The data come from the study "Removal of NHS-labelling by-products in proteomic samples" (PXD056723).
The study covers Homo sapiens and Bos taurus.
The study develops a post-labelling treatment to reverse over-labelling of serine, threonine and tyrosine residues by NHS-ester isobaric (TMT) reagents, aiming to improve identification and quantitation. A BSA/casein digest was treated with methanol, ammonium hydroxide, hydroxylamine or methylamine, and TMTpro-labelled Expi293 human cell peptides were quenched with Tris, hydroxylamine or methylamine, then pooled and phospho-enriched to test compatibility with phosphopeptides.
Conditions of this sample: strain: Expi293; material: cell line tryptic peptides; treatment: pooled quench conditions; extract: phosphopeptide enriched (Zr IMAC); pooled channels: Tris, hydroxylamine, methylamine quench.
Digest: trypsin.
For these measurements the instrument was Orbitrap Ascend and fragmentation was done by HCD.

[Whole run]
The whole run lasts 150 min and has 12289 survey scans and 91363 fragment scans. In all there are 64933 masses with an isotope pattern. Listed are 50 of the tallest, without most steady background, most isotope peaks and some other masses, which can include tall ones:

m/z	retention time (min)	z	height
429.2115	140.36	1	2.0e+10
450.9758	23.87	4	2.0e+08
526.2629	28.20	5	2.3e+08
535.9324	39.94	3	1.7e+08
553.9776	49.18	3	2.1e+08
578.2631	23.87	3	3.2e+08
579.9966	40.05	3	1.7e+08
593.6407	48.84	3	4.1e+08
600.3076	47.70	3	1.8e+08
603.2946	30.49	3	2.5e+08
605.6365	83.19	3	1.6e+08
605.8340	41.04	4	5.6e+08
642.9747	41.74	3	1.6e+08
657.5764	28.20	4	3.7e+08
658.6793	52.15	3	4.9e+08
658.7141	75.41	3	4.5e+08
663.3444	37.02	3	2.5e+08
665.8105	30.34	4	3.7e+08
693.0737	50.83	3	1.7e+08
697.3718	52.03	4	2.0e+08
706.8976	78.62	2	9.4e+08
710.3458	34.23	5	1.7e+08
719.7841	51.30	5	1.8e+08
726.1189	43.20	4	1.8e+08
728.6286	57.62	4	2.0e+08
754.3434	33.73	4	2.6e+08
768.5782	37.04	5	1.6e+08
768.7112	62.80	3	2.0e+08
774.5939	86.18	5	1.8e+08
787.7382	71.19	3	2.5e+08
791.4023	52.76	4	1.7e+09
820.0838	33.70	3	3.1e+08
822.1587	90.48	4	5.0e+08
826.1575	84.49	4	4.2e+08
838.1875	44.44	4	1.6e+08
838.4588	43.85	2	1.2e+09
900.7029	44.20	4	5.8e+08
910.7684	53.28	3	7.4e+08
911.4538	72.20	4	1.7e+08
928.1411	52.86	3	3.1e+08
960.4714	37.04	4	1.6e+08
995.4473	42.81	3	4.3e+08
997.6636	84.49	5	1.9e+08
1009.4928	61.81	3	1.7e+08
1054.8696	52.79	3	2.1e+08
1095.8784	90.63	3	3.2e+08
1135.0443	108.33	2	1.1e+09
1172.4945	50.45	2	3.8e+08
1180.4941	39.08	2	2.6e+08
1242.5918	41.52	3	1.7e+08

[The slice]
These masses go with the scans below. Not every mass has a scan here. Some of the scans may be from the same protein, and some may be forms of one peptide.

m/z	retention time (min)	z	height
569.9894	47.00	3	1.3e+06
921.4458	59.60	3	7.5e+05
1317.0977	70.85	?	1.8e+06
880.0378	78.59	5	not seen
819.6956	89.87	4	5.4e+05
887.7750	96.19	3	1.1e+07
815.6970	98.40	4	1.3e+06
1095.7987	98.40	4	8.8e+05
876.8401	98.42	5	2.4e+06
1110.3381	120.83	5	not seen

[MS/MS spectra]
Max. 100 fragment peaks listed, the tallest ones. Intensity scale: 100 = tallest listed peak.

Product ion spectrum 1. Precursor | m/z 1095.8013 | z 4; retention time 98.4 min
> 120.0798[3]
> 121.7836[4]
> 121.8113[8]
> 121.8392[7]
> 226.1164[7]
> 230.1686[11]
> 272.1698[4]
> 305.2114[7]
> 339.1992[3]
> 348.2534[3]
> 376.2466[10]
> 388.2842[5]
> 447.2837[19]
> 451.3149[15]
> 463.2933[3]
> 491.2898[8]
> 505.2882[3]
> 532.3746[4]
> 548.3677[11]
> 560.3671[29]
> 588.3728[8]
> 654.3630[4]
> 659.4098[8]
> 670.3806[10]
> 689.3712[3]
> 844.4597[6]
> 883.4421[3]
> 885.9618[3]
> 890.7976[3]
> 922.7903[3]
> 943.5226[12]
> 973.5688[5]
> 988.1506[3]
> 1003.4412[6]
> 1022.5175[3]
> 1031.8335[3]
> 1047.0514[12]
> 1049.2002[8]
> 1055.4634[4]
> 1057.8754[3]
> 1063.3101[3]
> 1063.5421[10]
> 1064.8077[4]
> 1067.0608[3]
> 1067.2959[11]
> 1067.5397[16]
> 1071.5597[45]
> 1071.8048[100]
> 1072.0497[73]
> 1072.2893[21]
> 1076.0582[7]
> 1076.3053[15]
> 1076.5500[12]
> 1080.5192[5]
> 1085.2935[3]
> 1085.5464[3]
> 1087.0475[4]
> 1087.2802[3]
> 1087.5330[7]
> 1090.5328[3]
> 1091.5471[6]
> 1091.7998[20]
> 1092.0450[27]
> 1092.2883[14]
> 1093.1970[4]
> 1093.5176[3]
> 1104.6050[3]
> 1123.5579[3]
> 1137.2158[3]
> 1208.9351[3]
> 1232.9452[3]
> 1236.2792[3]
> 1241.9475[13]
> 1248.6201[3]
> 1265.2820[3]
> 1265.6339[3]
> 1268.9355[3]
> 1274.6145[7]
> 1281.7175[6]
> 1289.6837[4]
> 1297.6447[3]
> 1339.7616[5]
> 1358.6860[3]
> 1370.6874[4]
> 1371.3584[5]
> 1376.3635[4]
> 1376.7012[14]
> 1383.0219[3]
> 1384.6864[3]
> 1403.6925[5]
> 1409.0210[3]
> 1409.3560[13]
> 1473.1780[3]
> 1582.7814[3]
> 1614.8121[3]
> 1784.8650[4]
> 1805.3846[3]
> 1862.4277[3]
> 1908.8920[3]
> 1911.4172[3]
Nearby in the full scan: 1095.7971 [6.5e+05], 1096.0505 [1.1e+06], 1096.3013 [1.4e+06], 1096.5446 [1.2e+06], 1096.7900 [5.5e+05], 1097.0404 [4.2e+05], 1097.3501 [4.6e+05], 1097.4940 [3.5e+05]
Assignment: [TMTpro]-AAIPPPVYEEQDRPRS[Phospho]PTGPSNSFLANMGGTVAHK[TMTpro]
Assignment confidence: 75%
Lower-ranked matches: [TMTpro]-AAIPPPVYEEQDRPRSPTGPSNS[Phospho]FLANMGGTVAHK[TMTpro] (5%); [TMTpro]-AAIPPPVYEEQDRPRSPTGPS[Phospho]NSFLANMGGTVAHK[TMTpro] (5%)
The fragments leave the site open.
Ion assignments, assuming the first:
y1 451.31
y2 588.37
y3 659.41
y7 973.57
y8 1104.61
y10 1289.68
y23³⁺ 922.79
b1 376.25
b2 447.28
b3 560.37
b12 1614.81
b13²⁺ 885.96
b16-NH3²⁺ 1087.53
a1 348.25
a3 532.37
p-NH3⁴⁺ 1091.55
Imm-F 120.08
tag ion 305.21
p-NH3⁴⁺ M+1 1091.80
p-NH3⁴⁺ M+2 1092.05
p-NH3⁴⁺ M+3 1092.29

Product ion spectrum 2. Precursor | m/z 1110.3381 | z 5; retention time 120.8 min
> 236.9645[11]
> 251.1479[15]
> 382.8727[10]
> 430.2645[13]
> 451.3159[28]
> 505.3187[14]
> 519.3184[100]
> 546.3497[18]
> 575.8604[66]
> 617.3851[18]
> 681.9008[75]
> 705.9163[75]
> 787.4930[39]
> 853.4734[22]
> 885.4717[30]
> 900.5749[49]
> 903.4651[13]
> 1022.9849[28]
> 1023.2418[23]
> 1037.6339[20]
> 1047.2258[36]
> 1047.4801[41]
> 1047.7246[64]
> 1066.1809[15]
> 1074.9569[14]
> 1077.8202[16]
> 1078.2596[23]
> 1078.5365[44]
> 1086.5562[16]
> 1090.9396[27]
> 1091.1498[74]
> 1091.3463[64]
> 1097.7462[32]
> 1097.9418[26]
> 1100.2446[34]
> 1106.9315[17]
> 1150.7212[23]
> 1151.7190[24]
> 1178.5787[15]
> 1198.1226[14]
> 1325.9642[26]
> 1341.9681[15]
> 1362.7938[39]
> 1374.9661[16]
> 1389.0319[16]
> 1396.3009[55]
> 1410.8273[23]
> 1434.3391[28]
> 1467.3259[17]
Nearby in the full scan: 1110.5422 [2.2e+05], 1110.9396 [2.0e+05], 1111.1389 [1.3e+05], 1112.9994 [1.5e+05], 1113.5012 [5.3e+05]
Assignment: unassigned

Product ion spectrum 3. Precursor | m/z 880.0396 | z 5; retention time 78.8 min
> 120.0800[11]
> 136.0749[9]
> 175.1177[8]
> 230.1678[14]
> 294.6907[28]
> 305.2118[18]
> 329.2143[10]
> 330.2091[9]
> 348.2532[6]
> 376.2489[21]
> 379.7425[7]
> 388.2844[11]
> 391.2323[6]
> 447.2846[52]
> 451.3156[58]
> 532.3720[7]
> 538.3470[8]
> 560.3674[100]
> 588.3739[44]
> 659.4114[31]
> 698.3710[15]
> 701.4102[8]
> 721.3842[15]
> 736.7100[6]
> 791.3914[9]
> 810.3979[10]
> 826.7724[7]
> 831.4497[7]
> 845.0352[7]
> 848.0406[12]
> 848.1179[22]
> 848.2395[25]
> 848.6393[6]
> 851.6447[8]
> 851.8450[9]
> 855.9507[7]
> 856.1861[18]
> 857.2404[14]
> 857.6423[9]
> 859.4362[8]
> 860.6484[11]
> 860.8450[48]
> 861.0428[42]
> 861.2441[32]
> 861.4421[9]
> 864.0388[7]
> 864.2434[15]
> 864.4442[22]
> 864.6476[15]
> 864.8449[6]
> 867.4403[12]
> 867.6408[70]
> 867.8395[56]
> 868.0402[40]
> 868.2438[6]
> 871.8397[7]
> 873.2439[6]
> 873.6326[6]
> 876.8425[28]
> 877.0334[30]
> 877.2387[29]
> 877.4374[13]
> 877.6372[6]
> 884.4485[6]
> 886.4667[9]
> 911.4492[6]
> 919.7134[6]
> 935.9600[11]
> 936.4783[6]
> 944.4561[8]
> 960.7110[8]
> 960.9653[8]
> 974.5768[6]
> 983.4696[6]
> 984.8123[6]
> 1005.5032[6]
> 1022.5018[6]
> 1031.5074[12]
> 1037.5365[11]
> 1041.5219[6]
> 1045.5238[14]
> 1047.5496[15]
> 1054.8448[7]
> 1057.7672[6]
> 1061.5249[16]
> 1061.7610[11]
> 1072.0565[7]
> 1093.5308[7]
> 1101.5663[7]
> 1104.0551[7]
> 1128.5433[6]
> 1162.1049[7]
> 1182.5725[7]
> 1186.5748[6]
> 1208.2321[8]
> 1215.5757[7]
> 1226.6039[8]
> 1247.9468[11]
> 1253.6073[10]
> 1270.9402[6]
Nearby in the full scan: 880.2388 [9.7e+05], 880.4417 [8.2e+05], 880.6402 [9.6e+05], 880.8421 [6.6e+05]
Assignment: [TMTpro]-AAIPPPVYEEQDRPRS[Phospho]PTGPSNSFLANM[Oxidation]GGTVAHK[TMTpro]
Assignment confidence: 45%
Lower-ranked matches: [TMTpro]-AAIPPPVYEEQDRPRSPTGPSNS[Phospho]FLANM[Oxidation]GGTVAHK[TMTpro] (10%); [TMTpro]-AAIPPPVYEEQDRPRSPTGPS[Phospho]NSFLANM[Oxidation]GGTVAHK[TMTpro] (10%); [TMTpro]-AAIPPPVY[Phospho]EEQDRPRSPTGPSNSFLANM[Oxidation]GGTVAHK[TMTpro] (10%)
The fragments leave the site open.
Ion assignments, assuming the first:
y1 451.32
y2 588.37
y2²⁺ 294.69
y3 659.41
y3²⁺ 330.21
y4²⁺ 379.74
b1 376.25
b2 447.28
b3 560.37
b21³⁺ 877.44
b23³⁺ 944.46
b26³⁺ 1054.84
b18-NH3²⁺ 1186.57
a1 348.25
a3 532.37
int PPPV 391.23
Imm-F 120.08
Imm-Y 136.07
tag ion 305.21

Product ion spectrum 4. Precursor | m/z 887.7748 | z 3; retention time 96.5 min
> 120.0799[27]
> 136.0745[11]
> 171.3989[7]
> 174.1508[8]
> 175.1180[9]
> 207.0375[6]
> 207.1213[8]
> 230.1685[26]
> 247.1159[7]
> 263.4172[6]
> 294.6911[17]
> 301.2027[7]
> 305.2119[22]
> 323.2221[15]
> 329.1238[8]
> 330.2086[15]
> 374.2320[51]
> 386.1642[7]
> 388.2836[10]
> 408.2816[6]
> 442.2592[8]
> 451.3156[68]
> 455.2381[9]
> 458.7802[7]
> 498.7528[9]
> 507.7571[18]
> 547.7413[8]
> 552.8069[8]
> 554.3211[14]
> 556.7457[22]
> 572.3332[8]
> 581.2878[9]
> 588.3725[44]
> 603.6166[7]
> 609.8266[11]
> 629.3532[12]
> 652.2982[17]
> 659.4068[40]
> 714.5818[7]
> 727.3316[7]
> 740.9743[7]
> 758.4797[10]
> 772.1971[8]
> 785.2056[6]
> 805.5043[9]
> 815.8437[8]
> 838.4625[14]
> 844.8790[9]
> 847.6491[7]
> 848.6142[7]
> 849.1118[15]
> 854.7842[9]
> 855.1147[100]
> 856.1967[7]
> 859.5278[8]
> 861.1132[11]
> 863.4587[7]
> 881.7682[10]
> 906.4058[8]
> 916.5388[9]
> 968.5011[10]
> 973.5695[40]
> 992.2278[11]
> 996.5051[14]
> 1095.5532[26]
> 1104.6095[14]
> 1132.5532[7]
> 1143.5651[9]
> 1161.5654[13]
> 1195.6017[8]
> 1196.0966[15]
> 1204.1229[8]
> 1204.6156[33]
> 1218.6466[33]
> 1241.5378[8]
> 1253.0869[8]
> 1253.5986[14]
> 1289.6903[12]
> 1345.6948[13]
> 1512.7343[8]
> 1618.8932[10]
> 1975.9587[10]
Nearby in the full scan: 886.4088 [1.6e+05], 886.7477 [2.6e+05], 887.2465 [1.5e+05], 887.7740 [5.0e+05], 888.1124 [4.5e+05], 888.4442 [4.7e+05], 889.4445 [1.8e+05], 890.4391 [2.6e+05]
Assignment: [TMTpro]-S[Phospho]PTGPSNSFLANMGGTVAHK[TMTpro]
Assignment confidence: 99%
Ion assignments:
y1 451.32
y2 588.37
y2²⁺ 294.69
y3 659.41
y3²⁺ 330.21
y4 758.48
y5 859.53
y6 916.54
y6²⁺ 458.78
y7 973.57
y8 1104.61
y8²⁺ 552.81
y9 1218.65
y9²⁺ 609.83
y10 1289.69
y17²⁺ 996.51
y19²⁺ 1095.55
b4 727.33
b3-H3PO4 572.33
b3-H2O 652.30
b4-H3PO4 629.35
b9-H3PO4 1161.57
b9-H2O 1241.54
b11-H3PO4 1345.69
b18-H3PO4 1975.96
p-H3PO4³⁺ 855.11
p-H2O³⁺ 881.77
int PSNS 386.16
Imm-F 120.08
tag ion 305.21

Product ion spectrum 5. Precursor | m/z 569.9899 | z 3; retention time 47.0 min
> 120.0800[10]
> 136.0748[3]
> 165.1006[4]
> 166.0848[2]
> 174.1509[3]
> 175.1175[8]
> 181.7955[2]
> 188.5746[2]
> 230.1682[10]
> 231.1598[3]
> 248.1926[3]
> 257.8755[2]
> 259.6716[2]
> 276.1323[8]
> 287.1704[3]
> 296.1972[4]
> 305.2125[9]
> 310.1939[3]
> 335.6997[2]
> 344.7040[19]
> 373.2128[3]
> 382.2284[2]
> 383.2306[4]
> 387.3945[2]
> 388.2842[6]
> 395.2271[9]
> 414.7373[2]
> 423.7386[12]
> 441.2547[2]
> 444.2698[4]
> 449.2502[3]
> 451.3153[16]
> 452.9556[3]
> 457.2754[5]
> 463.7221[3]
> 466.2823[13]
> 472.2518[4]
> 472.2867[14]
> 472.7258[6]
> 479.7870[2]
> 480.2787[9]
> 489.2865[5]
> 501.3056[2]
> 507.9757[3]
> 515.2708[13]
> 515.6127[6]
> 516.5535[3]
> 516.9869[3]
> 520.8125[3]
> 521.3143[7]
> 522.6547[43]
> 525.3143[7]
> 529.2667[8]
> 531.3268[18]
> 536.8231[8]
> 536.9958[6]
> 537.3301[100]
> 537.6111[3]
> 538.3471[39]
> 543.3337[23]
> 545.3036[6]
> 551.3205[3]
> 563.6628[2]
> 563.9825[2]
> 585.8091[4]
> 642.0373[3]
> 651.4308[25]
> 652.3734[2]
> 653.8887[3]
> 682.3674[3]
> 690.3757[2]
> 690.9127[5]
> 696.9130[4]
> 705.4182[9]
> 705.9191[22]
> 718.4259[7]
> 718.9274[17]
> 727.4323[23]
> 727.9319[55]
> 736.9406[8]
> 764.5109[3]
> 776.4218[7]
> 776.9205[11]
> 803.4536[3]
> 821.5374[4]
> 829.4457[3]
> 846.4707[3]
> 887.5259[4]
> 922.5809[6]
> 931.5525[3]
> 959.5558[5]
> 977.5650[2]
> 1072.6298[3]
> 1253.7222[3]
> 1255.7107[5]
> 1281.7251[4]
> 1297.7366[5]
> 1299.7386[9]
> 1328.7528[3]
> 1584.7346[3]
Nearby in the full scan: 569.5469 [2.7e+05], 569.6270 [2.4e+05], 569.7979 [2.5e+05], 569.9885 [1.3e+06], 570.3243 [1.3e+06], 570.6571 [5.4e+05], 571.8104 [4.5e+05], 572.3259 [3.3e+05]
Assignment: [TMTpro]-RGTS[Phospho]TGIISK[TMTpro]
Assignment confidence: 98%
Ion assignments:
y1 451.32
y2 538.35
y3 651.43
y4 764.51
y5 821.54
y6 922.58
b1²⁺ 231.16
b2²⁺ 259.67
b3²⁺ 310.19
b6²⁺ 472.73
b7²⁺ 529.27
b8²⁺ 585.81
b2-NH3 501.31
b4-H3PO4²⁺ 344.70
b5-H3PO4²⁺ 395.23
b6-H3PO4 846.47
b6-H3PO4²⁺ 423.74
b6-H2O²⁺ 463.72
b7-H3PO4 959.56
b7-H3PO4²⁺ 480.28
b8-H3PO4 1072.63
b8-H3PO4²⁺ 536.82
p-H3PO4³⁺ 537.33
p-H2O³⁺ 563.98
tag ion 305.21

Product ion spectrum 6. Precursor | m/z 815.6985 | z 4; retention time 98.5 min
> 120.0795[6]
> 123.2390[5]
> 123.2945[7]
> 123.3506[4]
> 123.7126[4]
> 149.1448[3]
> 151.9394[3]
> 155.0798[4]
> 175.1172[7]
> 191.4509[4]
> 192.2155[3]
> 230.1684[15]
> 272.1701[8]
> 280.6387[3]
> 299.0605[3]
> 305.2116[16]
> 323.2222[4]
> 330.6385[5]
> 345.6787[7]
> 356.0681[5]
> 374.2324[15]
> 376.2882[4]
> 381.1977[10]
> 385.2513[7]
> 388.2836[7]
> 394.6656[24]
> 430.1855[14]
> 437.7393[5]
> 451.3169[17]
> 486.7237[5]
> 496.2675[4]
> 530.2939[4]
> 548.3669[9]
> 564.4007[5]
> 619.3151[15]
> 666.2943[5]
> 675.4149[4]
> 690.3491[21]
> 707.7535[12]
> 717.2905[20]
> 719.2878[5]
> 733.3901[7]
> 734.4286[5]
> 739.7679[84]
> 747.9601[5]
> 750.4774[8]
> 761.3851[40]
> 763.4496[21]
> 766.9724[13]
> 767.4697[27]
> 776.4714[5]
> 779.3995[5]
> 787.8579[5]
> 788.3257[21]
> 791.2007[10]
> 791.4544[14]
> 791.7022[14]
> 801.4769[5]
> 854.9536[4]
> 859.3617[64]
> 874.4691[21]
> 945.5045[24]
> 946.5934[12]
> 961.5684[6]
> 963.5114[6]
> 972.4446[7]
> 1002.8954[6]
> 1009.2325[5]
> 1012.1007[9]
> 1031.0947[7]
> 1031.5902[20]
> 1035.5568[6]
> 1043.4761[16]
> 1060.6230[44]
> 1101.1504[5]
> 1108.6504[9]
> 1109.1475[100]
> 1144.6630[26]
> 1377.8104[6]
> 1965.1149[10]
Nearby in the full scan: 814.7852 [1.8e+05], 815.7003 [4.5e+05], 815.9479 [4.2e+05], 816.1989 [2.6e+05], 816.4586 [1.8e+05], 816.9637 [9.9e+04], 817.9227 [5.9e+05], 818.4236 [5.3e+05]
Assignment: [TMTpro]-S[Phospho]MGGAAIAPPTSLVEK[TMTpro]DK[TMTpro]ELPR
Assignment confidence: 99%
Ion assignments:
y1 175.12
y2 272.17
y3 385.25
y5 946.59
y11²⁺ 961.57
y12²⁺ 1012.10
y13²⁺ 1060.62
y14²⁺ 1109.15
y14³⁺ 739.77
y15²⁺ 1144.66
y15³⁺ 763.45
b4 717.29
b5 788.33
b6 859.36
b7 972.44
b8 1043.48
b4-H3PO4 619.32
b5-H3PO4 690.35
b6-H3PO4 761.39
b7-H3PO4 874.47
b8-H3PO4 945.50
p-H3PO4⁴⁺ 791.20
tag ion 305.21
p-H3PO4⁴⁺ M+1 791.45
p-H3PO4⁴⁺ M+2 791.70

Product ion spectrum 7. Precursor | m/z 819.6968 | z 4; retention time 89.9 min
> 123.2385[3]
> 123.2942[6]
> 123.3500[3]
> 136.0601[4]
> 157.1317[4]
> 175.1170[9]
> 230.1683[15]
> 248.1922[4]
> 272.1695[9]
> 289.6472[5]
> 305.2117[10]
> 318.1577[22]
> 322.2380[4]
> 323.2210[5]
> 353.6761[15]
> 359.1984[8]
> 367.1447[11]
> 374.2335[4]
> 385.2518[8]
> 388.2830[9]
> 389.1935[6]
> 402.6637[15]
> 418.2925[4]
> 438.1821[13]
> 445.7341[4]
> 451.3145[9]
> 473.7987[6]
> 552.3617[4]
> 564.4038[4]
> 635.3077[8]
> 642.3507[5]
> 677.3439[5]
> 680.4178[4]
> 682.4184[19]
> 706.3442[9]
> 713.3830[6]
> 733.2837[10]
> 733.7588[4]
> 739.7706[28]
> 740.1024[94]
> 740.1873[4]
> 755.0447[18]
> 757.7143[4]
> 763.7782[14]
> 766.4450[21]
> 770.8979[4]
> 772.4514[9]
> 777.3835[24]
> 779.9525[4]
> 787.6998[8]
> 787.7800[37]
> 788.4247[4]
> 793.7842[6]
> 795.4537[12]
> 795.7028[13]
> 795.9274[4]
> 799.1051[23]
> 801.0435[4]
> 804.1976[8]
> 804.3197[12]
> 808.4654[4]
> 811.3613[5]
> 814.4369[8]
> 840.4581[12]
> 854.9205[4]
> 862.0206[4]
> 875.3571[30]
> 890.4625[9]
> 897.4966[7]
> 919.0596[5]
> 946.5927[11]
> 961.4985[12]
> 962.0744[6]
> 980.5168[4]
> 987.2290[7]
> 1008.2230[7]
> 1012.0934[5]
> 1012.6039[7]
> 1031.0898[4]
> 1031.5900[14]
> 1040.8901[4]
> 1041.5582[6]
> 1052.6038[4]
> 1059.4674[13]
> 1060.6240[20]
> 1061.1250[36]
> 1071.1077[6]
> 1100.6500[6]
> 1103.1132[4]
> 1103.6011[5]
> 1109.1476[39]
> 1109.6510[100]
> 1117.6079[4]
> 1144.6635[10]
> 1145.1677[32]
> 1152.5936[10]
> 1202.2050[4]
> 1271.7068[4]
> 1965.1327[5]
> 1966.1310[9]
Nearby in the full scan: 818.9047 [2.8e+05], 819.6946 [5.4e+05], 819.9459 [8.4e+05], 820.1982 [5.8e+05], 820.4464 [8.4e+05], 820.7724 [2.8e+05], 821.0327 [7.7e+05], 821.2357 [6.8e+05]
Relative to scan 6, the neutral mass is about 15.99 Da heavier. The peaks in common include that scan's y2, y3, y5, y12²⁺, y13²⁺, y14²⁺, y14³⁺ and y15²⁺. Shifted by that mass: that scan's b4 to 733.28, b5 to 804.32, b6 to 875.36, b8 to 1059.47.
Assignment: [TMTpro]-S[Phospho]M[Oxidation]GGAAIAPPTSLVEK[TMTpro]DK[TMTpro]ELPR
Assignment confidence: 99%
Ion assignments:
y1 175.12
y2 272.17
y3 385.25
y5 946.59
y5²⁺ 473.80
y12²⁺ 1012.09
y13²⁺ 1060.62
y14²⁺ 1109.15
y14³⁺ 739.77
y15²⁺ 1144.66
b4 733.28
b5 804.32
b6 875.36
b8 1059.47
b4-H3PO4 635.31
b5-H3PO4 706.34
b6-H3PO4 777.38
b6-CH4SO 811.36
b7-H3PO4 890.46
b8-H3PO4 961.50
tag ion 305.21
y12²⁺ M+1 1012.60
y13²⁺ M+1 1061.13
y14²⁺ M+1 1109.65

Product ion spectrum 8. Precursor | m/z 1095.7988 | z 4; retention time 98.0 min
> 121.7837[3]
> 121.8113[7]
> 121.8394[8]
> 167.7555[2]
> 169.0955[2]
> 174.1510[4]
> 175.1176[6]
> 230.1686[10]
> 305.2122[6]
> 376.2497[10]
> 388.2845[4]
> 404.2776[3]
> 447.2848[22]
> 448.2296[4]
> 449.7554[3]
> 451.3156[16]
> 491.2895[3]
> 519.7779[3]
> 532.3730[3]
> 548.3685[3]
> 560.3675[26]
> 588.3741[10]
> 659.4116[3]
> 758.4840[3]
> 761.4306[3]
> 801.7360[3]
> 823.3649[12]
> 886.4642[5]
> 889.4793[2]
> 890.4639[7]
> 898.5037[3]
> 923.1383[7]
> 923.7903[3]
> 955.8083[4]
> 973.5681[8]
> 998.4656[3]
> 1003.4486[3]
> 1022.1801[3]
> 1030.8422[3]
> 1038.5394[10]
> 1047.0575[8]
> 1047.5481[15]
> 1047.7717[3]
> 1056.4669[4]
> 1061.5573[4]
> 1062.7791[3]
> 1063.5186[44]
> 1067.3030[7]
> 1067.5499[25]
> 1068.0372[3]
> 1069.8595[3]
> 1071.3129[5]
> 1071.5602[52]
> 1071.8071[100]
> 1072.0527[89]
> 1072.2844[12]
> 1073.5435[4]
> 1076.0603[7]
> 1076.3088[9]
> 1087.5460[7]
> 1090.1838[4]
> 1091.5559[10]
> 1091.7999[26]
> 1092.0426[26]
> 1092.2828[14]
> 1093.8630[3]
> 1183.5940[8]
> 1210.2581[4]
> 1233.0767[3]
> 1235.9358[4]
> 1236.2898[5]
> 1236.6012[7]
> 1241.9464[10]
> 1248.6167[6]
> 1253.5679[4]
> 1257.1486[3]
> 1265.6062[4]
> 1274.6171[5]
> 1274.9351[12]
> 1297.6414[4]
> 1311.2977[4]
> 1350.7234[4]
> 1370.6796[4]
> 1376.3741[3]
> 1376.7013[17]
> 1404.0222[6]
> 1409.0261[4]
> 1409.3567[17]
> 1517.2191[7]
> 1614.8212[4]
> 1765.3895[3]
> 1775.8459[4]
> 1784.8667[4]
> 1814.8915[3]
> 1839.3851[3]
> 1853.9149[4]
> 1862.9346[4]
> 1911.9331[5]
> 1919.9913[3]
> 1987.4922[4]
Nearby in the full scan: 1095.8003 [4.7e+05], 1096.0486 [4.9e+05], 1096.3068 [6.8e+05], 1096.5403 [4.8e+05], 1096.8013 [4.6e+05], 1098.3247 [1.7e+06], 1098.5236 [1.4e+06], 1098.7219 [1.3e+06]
Against scan 4, this peptide measures about 1718.86 Da heavier. The peaks in common include scan 4's y1, y2, y3, y4 and y7.
Assignment: [TMTpro]-AAIPPPVYEEQDRPRS[Phospho]PTGPSNSFLANMGGTVAHK[TMTpro]
Assignment confidence: 70%
Lower-ranked matches: [TMTpro]-AAIPPPVYEEQDRPRSPTGPSNS[Phospho]FLANMGGTVAHK[TMTpro] (5%); [TMTpro]-AAIPPPVYEEQDRPRSPTGPS[Phospho]NSFLANMGGTVAHK[TMTpro] (5%)
The fragments leave the site open.
Ion assignments, assuming the first:
y1 451.32
y2 588.37
y3 659.41
y4 758.48
y7 973.57
b1 376.25
b2 447.28
b3 560.37
b12 1614.82
b16-H3PO4²⁺ 1047.06
a3 532.37
p-H3PO4⁴⁺ 1071.31
p-NH3⁴⁺ 1091.56
tag ion 305.21
p-NH3⁴⁺ M+1 1091.80
p-NH3⁴⁺ M+2 1092.04

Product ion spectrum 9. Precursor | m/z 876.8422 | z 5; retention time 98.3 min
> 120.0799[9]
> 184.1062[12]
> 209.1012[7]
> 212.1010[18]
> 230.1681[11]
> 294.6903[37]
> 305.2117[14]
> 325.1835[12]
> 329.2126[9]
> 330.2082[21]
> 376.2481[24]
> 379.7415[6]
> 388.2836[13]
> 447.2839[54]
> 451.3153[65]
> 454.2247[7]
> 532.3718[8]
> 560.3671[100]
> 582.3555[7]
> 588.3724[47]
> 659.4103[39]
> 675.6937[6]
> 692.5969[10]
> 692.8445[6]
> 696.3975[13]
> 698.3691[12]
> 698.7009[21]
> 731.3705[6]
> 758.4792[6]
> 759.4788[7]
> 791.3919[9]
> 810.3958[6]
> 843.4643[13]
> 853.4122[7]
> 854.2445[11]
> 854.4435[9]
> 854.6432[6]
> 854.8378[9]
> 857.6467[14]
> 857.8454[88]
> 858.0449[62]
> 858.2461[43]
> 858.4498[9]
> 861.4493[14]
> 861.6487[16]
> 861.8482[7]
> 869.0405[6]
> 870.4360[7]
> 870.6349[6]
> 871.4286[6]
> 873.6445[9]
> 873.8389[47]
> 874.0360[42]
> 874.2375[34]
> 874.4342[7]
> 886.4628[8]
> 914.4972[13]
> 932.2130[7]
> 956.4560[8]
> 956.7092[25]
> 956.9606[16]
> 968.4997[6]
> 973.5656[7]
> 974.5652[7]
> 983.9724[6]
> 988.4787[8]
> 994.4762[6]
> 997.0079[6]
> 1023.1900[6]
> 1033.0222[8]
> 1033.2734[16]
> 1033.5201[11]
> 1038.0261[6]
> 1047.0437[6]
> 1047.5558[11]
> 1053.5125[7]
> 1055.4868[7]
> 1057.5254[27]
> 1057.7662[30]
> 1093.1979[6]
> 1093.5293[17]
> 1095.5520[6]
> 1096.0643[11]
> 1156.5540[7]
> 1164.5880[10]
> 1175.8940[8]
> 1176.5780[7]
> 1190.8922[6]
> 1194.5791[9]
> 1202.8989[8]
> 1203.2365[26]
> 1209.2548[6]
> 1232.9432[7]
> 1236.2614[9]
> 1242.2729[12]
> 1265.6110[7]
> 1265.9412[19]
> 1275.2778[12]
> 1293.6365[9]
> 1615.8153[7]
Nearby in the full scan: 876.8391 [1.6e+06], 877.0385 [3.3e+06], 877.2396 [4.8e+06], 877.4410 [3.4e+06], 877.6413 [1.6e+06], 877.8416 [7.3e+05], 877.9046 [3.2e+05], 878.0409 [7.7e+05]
Assignment: [TMTpro]-AAIPPPVYEEQDRPRS[Phospho]PTGPSNSFLANMGGTVAHK[TMTpro]
Assignment confidence: 45%
Lower-ranked matches: [TMTpro]-AAIPPPVYEEQDRPRSPTGPSNS[Phospho]FLANMGGTVAHK[TMTpro] (15%); [TMTpro]-AAIPPPVYEEQDRPRSPTGPS[Phospho]NSFLANMGGTVAHK[TMTpro] (15%); [TMTpro]-AAIPPPVYEEQDRPRSPT[Phospho]GPSNSFLANMGGTVAHK[TMTpro] (5%)
The fragments leave the site open.
Ion assignments, assuming the first:
y1 451.32
y2 588.37
y2²⁺ 294.69
y3 659.41
y3²⁺ 330.21
y4 758.48
y4²⁺ 379.74
y7 973.57
y19²⁺ 1095.55
b1 376.25
b2 447.28
b3 560.37
y18-H2O²⁺ 1038.03
a3 532.37
Imm-F 120.08
tag ion 305.21
y7 M+1 974.57

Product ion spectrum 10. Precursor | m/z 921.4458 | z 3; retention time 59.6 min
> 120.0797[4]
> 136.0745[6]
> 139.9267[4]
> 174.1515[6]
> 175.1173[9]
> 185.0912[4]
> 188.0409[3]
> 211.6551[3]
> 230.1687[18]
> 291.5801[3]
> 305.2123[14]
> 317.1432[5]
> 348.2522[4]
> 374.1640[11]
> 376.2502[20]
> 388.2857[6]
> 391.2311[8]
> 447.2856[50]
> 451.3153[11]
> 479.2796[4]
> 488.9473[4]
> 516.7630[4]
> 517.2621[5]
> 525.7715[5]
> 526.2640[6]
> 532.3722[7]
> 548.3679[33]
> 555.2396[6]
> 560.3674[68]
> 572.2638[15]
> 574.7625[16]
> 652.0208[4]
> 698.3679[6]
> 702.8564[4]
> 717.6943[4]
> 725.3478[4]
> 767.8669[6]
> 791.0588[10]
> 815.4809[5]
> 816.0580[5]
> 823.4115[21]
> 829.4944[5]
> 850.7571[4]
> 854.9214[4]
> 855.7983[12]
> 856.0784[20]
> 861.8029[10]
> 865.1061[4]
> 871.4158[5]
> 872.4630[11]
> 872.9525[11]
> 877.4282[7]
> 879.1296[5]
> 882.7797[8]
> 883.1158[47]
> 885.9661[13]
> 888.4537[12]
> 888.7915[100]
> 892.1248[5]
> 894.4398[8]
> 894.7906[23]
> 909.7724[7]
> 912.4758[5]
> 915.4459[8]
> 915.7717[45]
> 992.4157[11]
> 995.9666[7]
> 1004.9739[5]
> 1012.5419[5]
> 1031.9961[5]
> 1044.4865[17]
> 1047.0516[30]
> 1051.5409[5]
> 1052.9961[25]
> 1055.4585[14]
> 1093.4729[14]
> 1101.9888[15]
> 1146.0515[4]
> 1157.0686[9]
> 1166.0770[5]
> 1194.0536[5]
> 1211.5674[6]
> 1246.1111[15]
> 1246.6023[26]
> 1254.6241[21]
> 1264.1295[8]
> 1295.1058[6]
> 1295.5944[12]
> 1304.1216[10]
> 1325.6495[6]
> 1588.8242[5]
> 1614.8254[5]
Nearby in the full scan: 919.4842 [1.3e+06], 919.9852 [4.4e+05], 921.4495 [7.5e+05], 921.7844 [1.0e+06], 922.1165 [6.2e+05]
Assignment: [TMTpro]-AAIPPPVYEEQDRPRS[Phospho]PTGPSN
Assignment confidence: 90%
Ion assignments:
y3 317.14
y4 374.16
y6 572.26
y9 992.42
y10²⁺ 574.76
y19²⁺ 1101.99
y21²⁺ 1194.05
b1 376.25
b2 447.29
b3 560.37
b12 1614.83
b13²⁺ 885.97
b15²⁺ 1012.54
y6-NH3 555.24
y9-H3PO4 894.44
y10-H3PO4²⁺ 525.77
y19-H3PO4²⁺ 1053.00
y19-NH3²⁺ 1093.47
b16-H3PO4²⁺ 1047.05
a1 348.25
a3 532.37
p-H3PO4³⁺ 888.79
p-H2O³⁺ 915.45
p-NH3³⁺ 915.77
int PS 185.09
int PPPV 391.23
Imm-Y 136.07
tag ion 305.21

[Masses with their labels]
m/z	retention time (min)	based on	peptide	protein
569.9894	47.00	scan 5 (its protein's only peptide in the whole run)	[TMTpro]-RGTS[Phospho]TGIISK[TMTpro]	MARK1 (rests on one peptide)
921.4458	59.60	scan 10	[TMTpro]-AAIPPPVYEEQDRPRS[Phospho]PTGPSN	RBM17
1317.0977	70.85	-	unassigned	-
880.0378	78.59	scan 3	[TMTpro]-AAIPPPVYEEQDRPRS[Phospho]PTGPSNSFLANM[Oxidation]GGTVAHK[TMTpro] (only a guess)	RBM17, if the peptide is right
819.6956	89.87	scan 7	[TMTpro]-S[Phospho]M[Oxidation]GGAAIAPPTSLVEK[TMTpro]DK[TMTpro]ELPR	RBM17
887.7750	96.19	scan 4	[TMTpro]-S[Phospho]PTGPSNSFLANMGGTVAHK[TMTpro]	RBM17
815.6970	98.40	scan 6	[TMTpro]-S[Phospho]MGGAAIAPPTSLVEK[TMTpro]DK[TMTpro]ELPR	RBM17
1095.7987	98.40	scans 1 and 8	[TMTpro]-AAIPPPVYEEQDRPRS[Phospho]PTGPSNSFLANMGGTVAHK[TMTpro] (site uncertain)	RBM17
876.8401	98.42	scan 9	[TMTpro]-AAIPPPVYEEQDRPRS[Phospho]PTGPSNSFLANMGGTVAHK[TMTpro] (only a guess)	RBM17, if the peptide is right
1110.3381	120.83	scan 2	unassigned	-

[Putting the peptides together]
- Scans 1, 4, 6, 7, 8 and 10: 4 peptides of Splicing factor 45 (RBM17, Q96I25). These scans cover residues 169-190 and 207-241 of its 401 residues. Scans 3 and 9 may belong here too.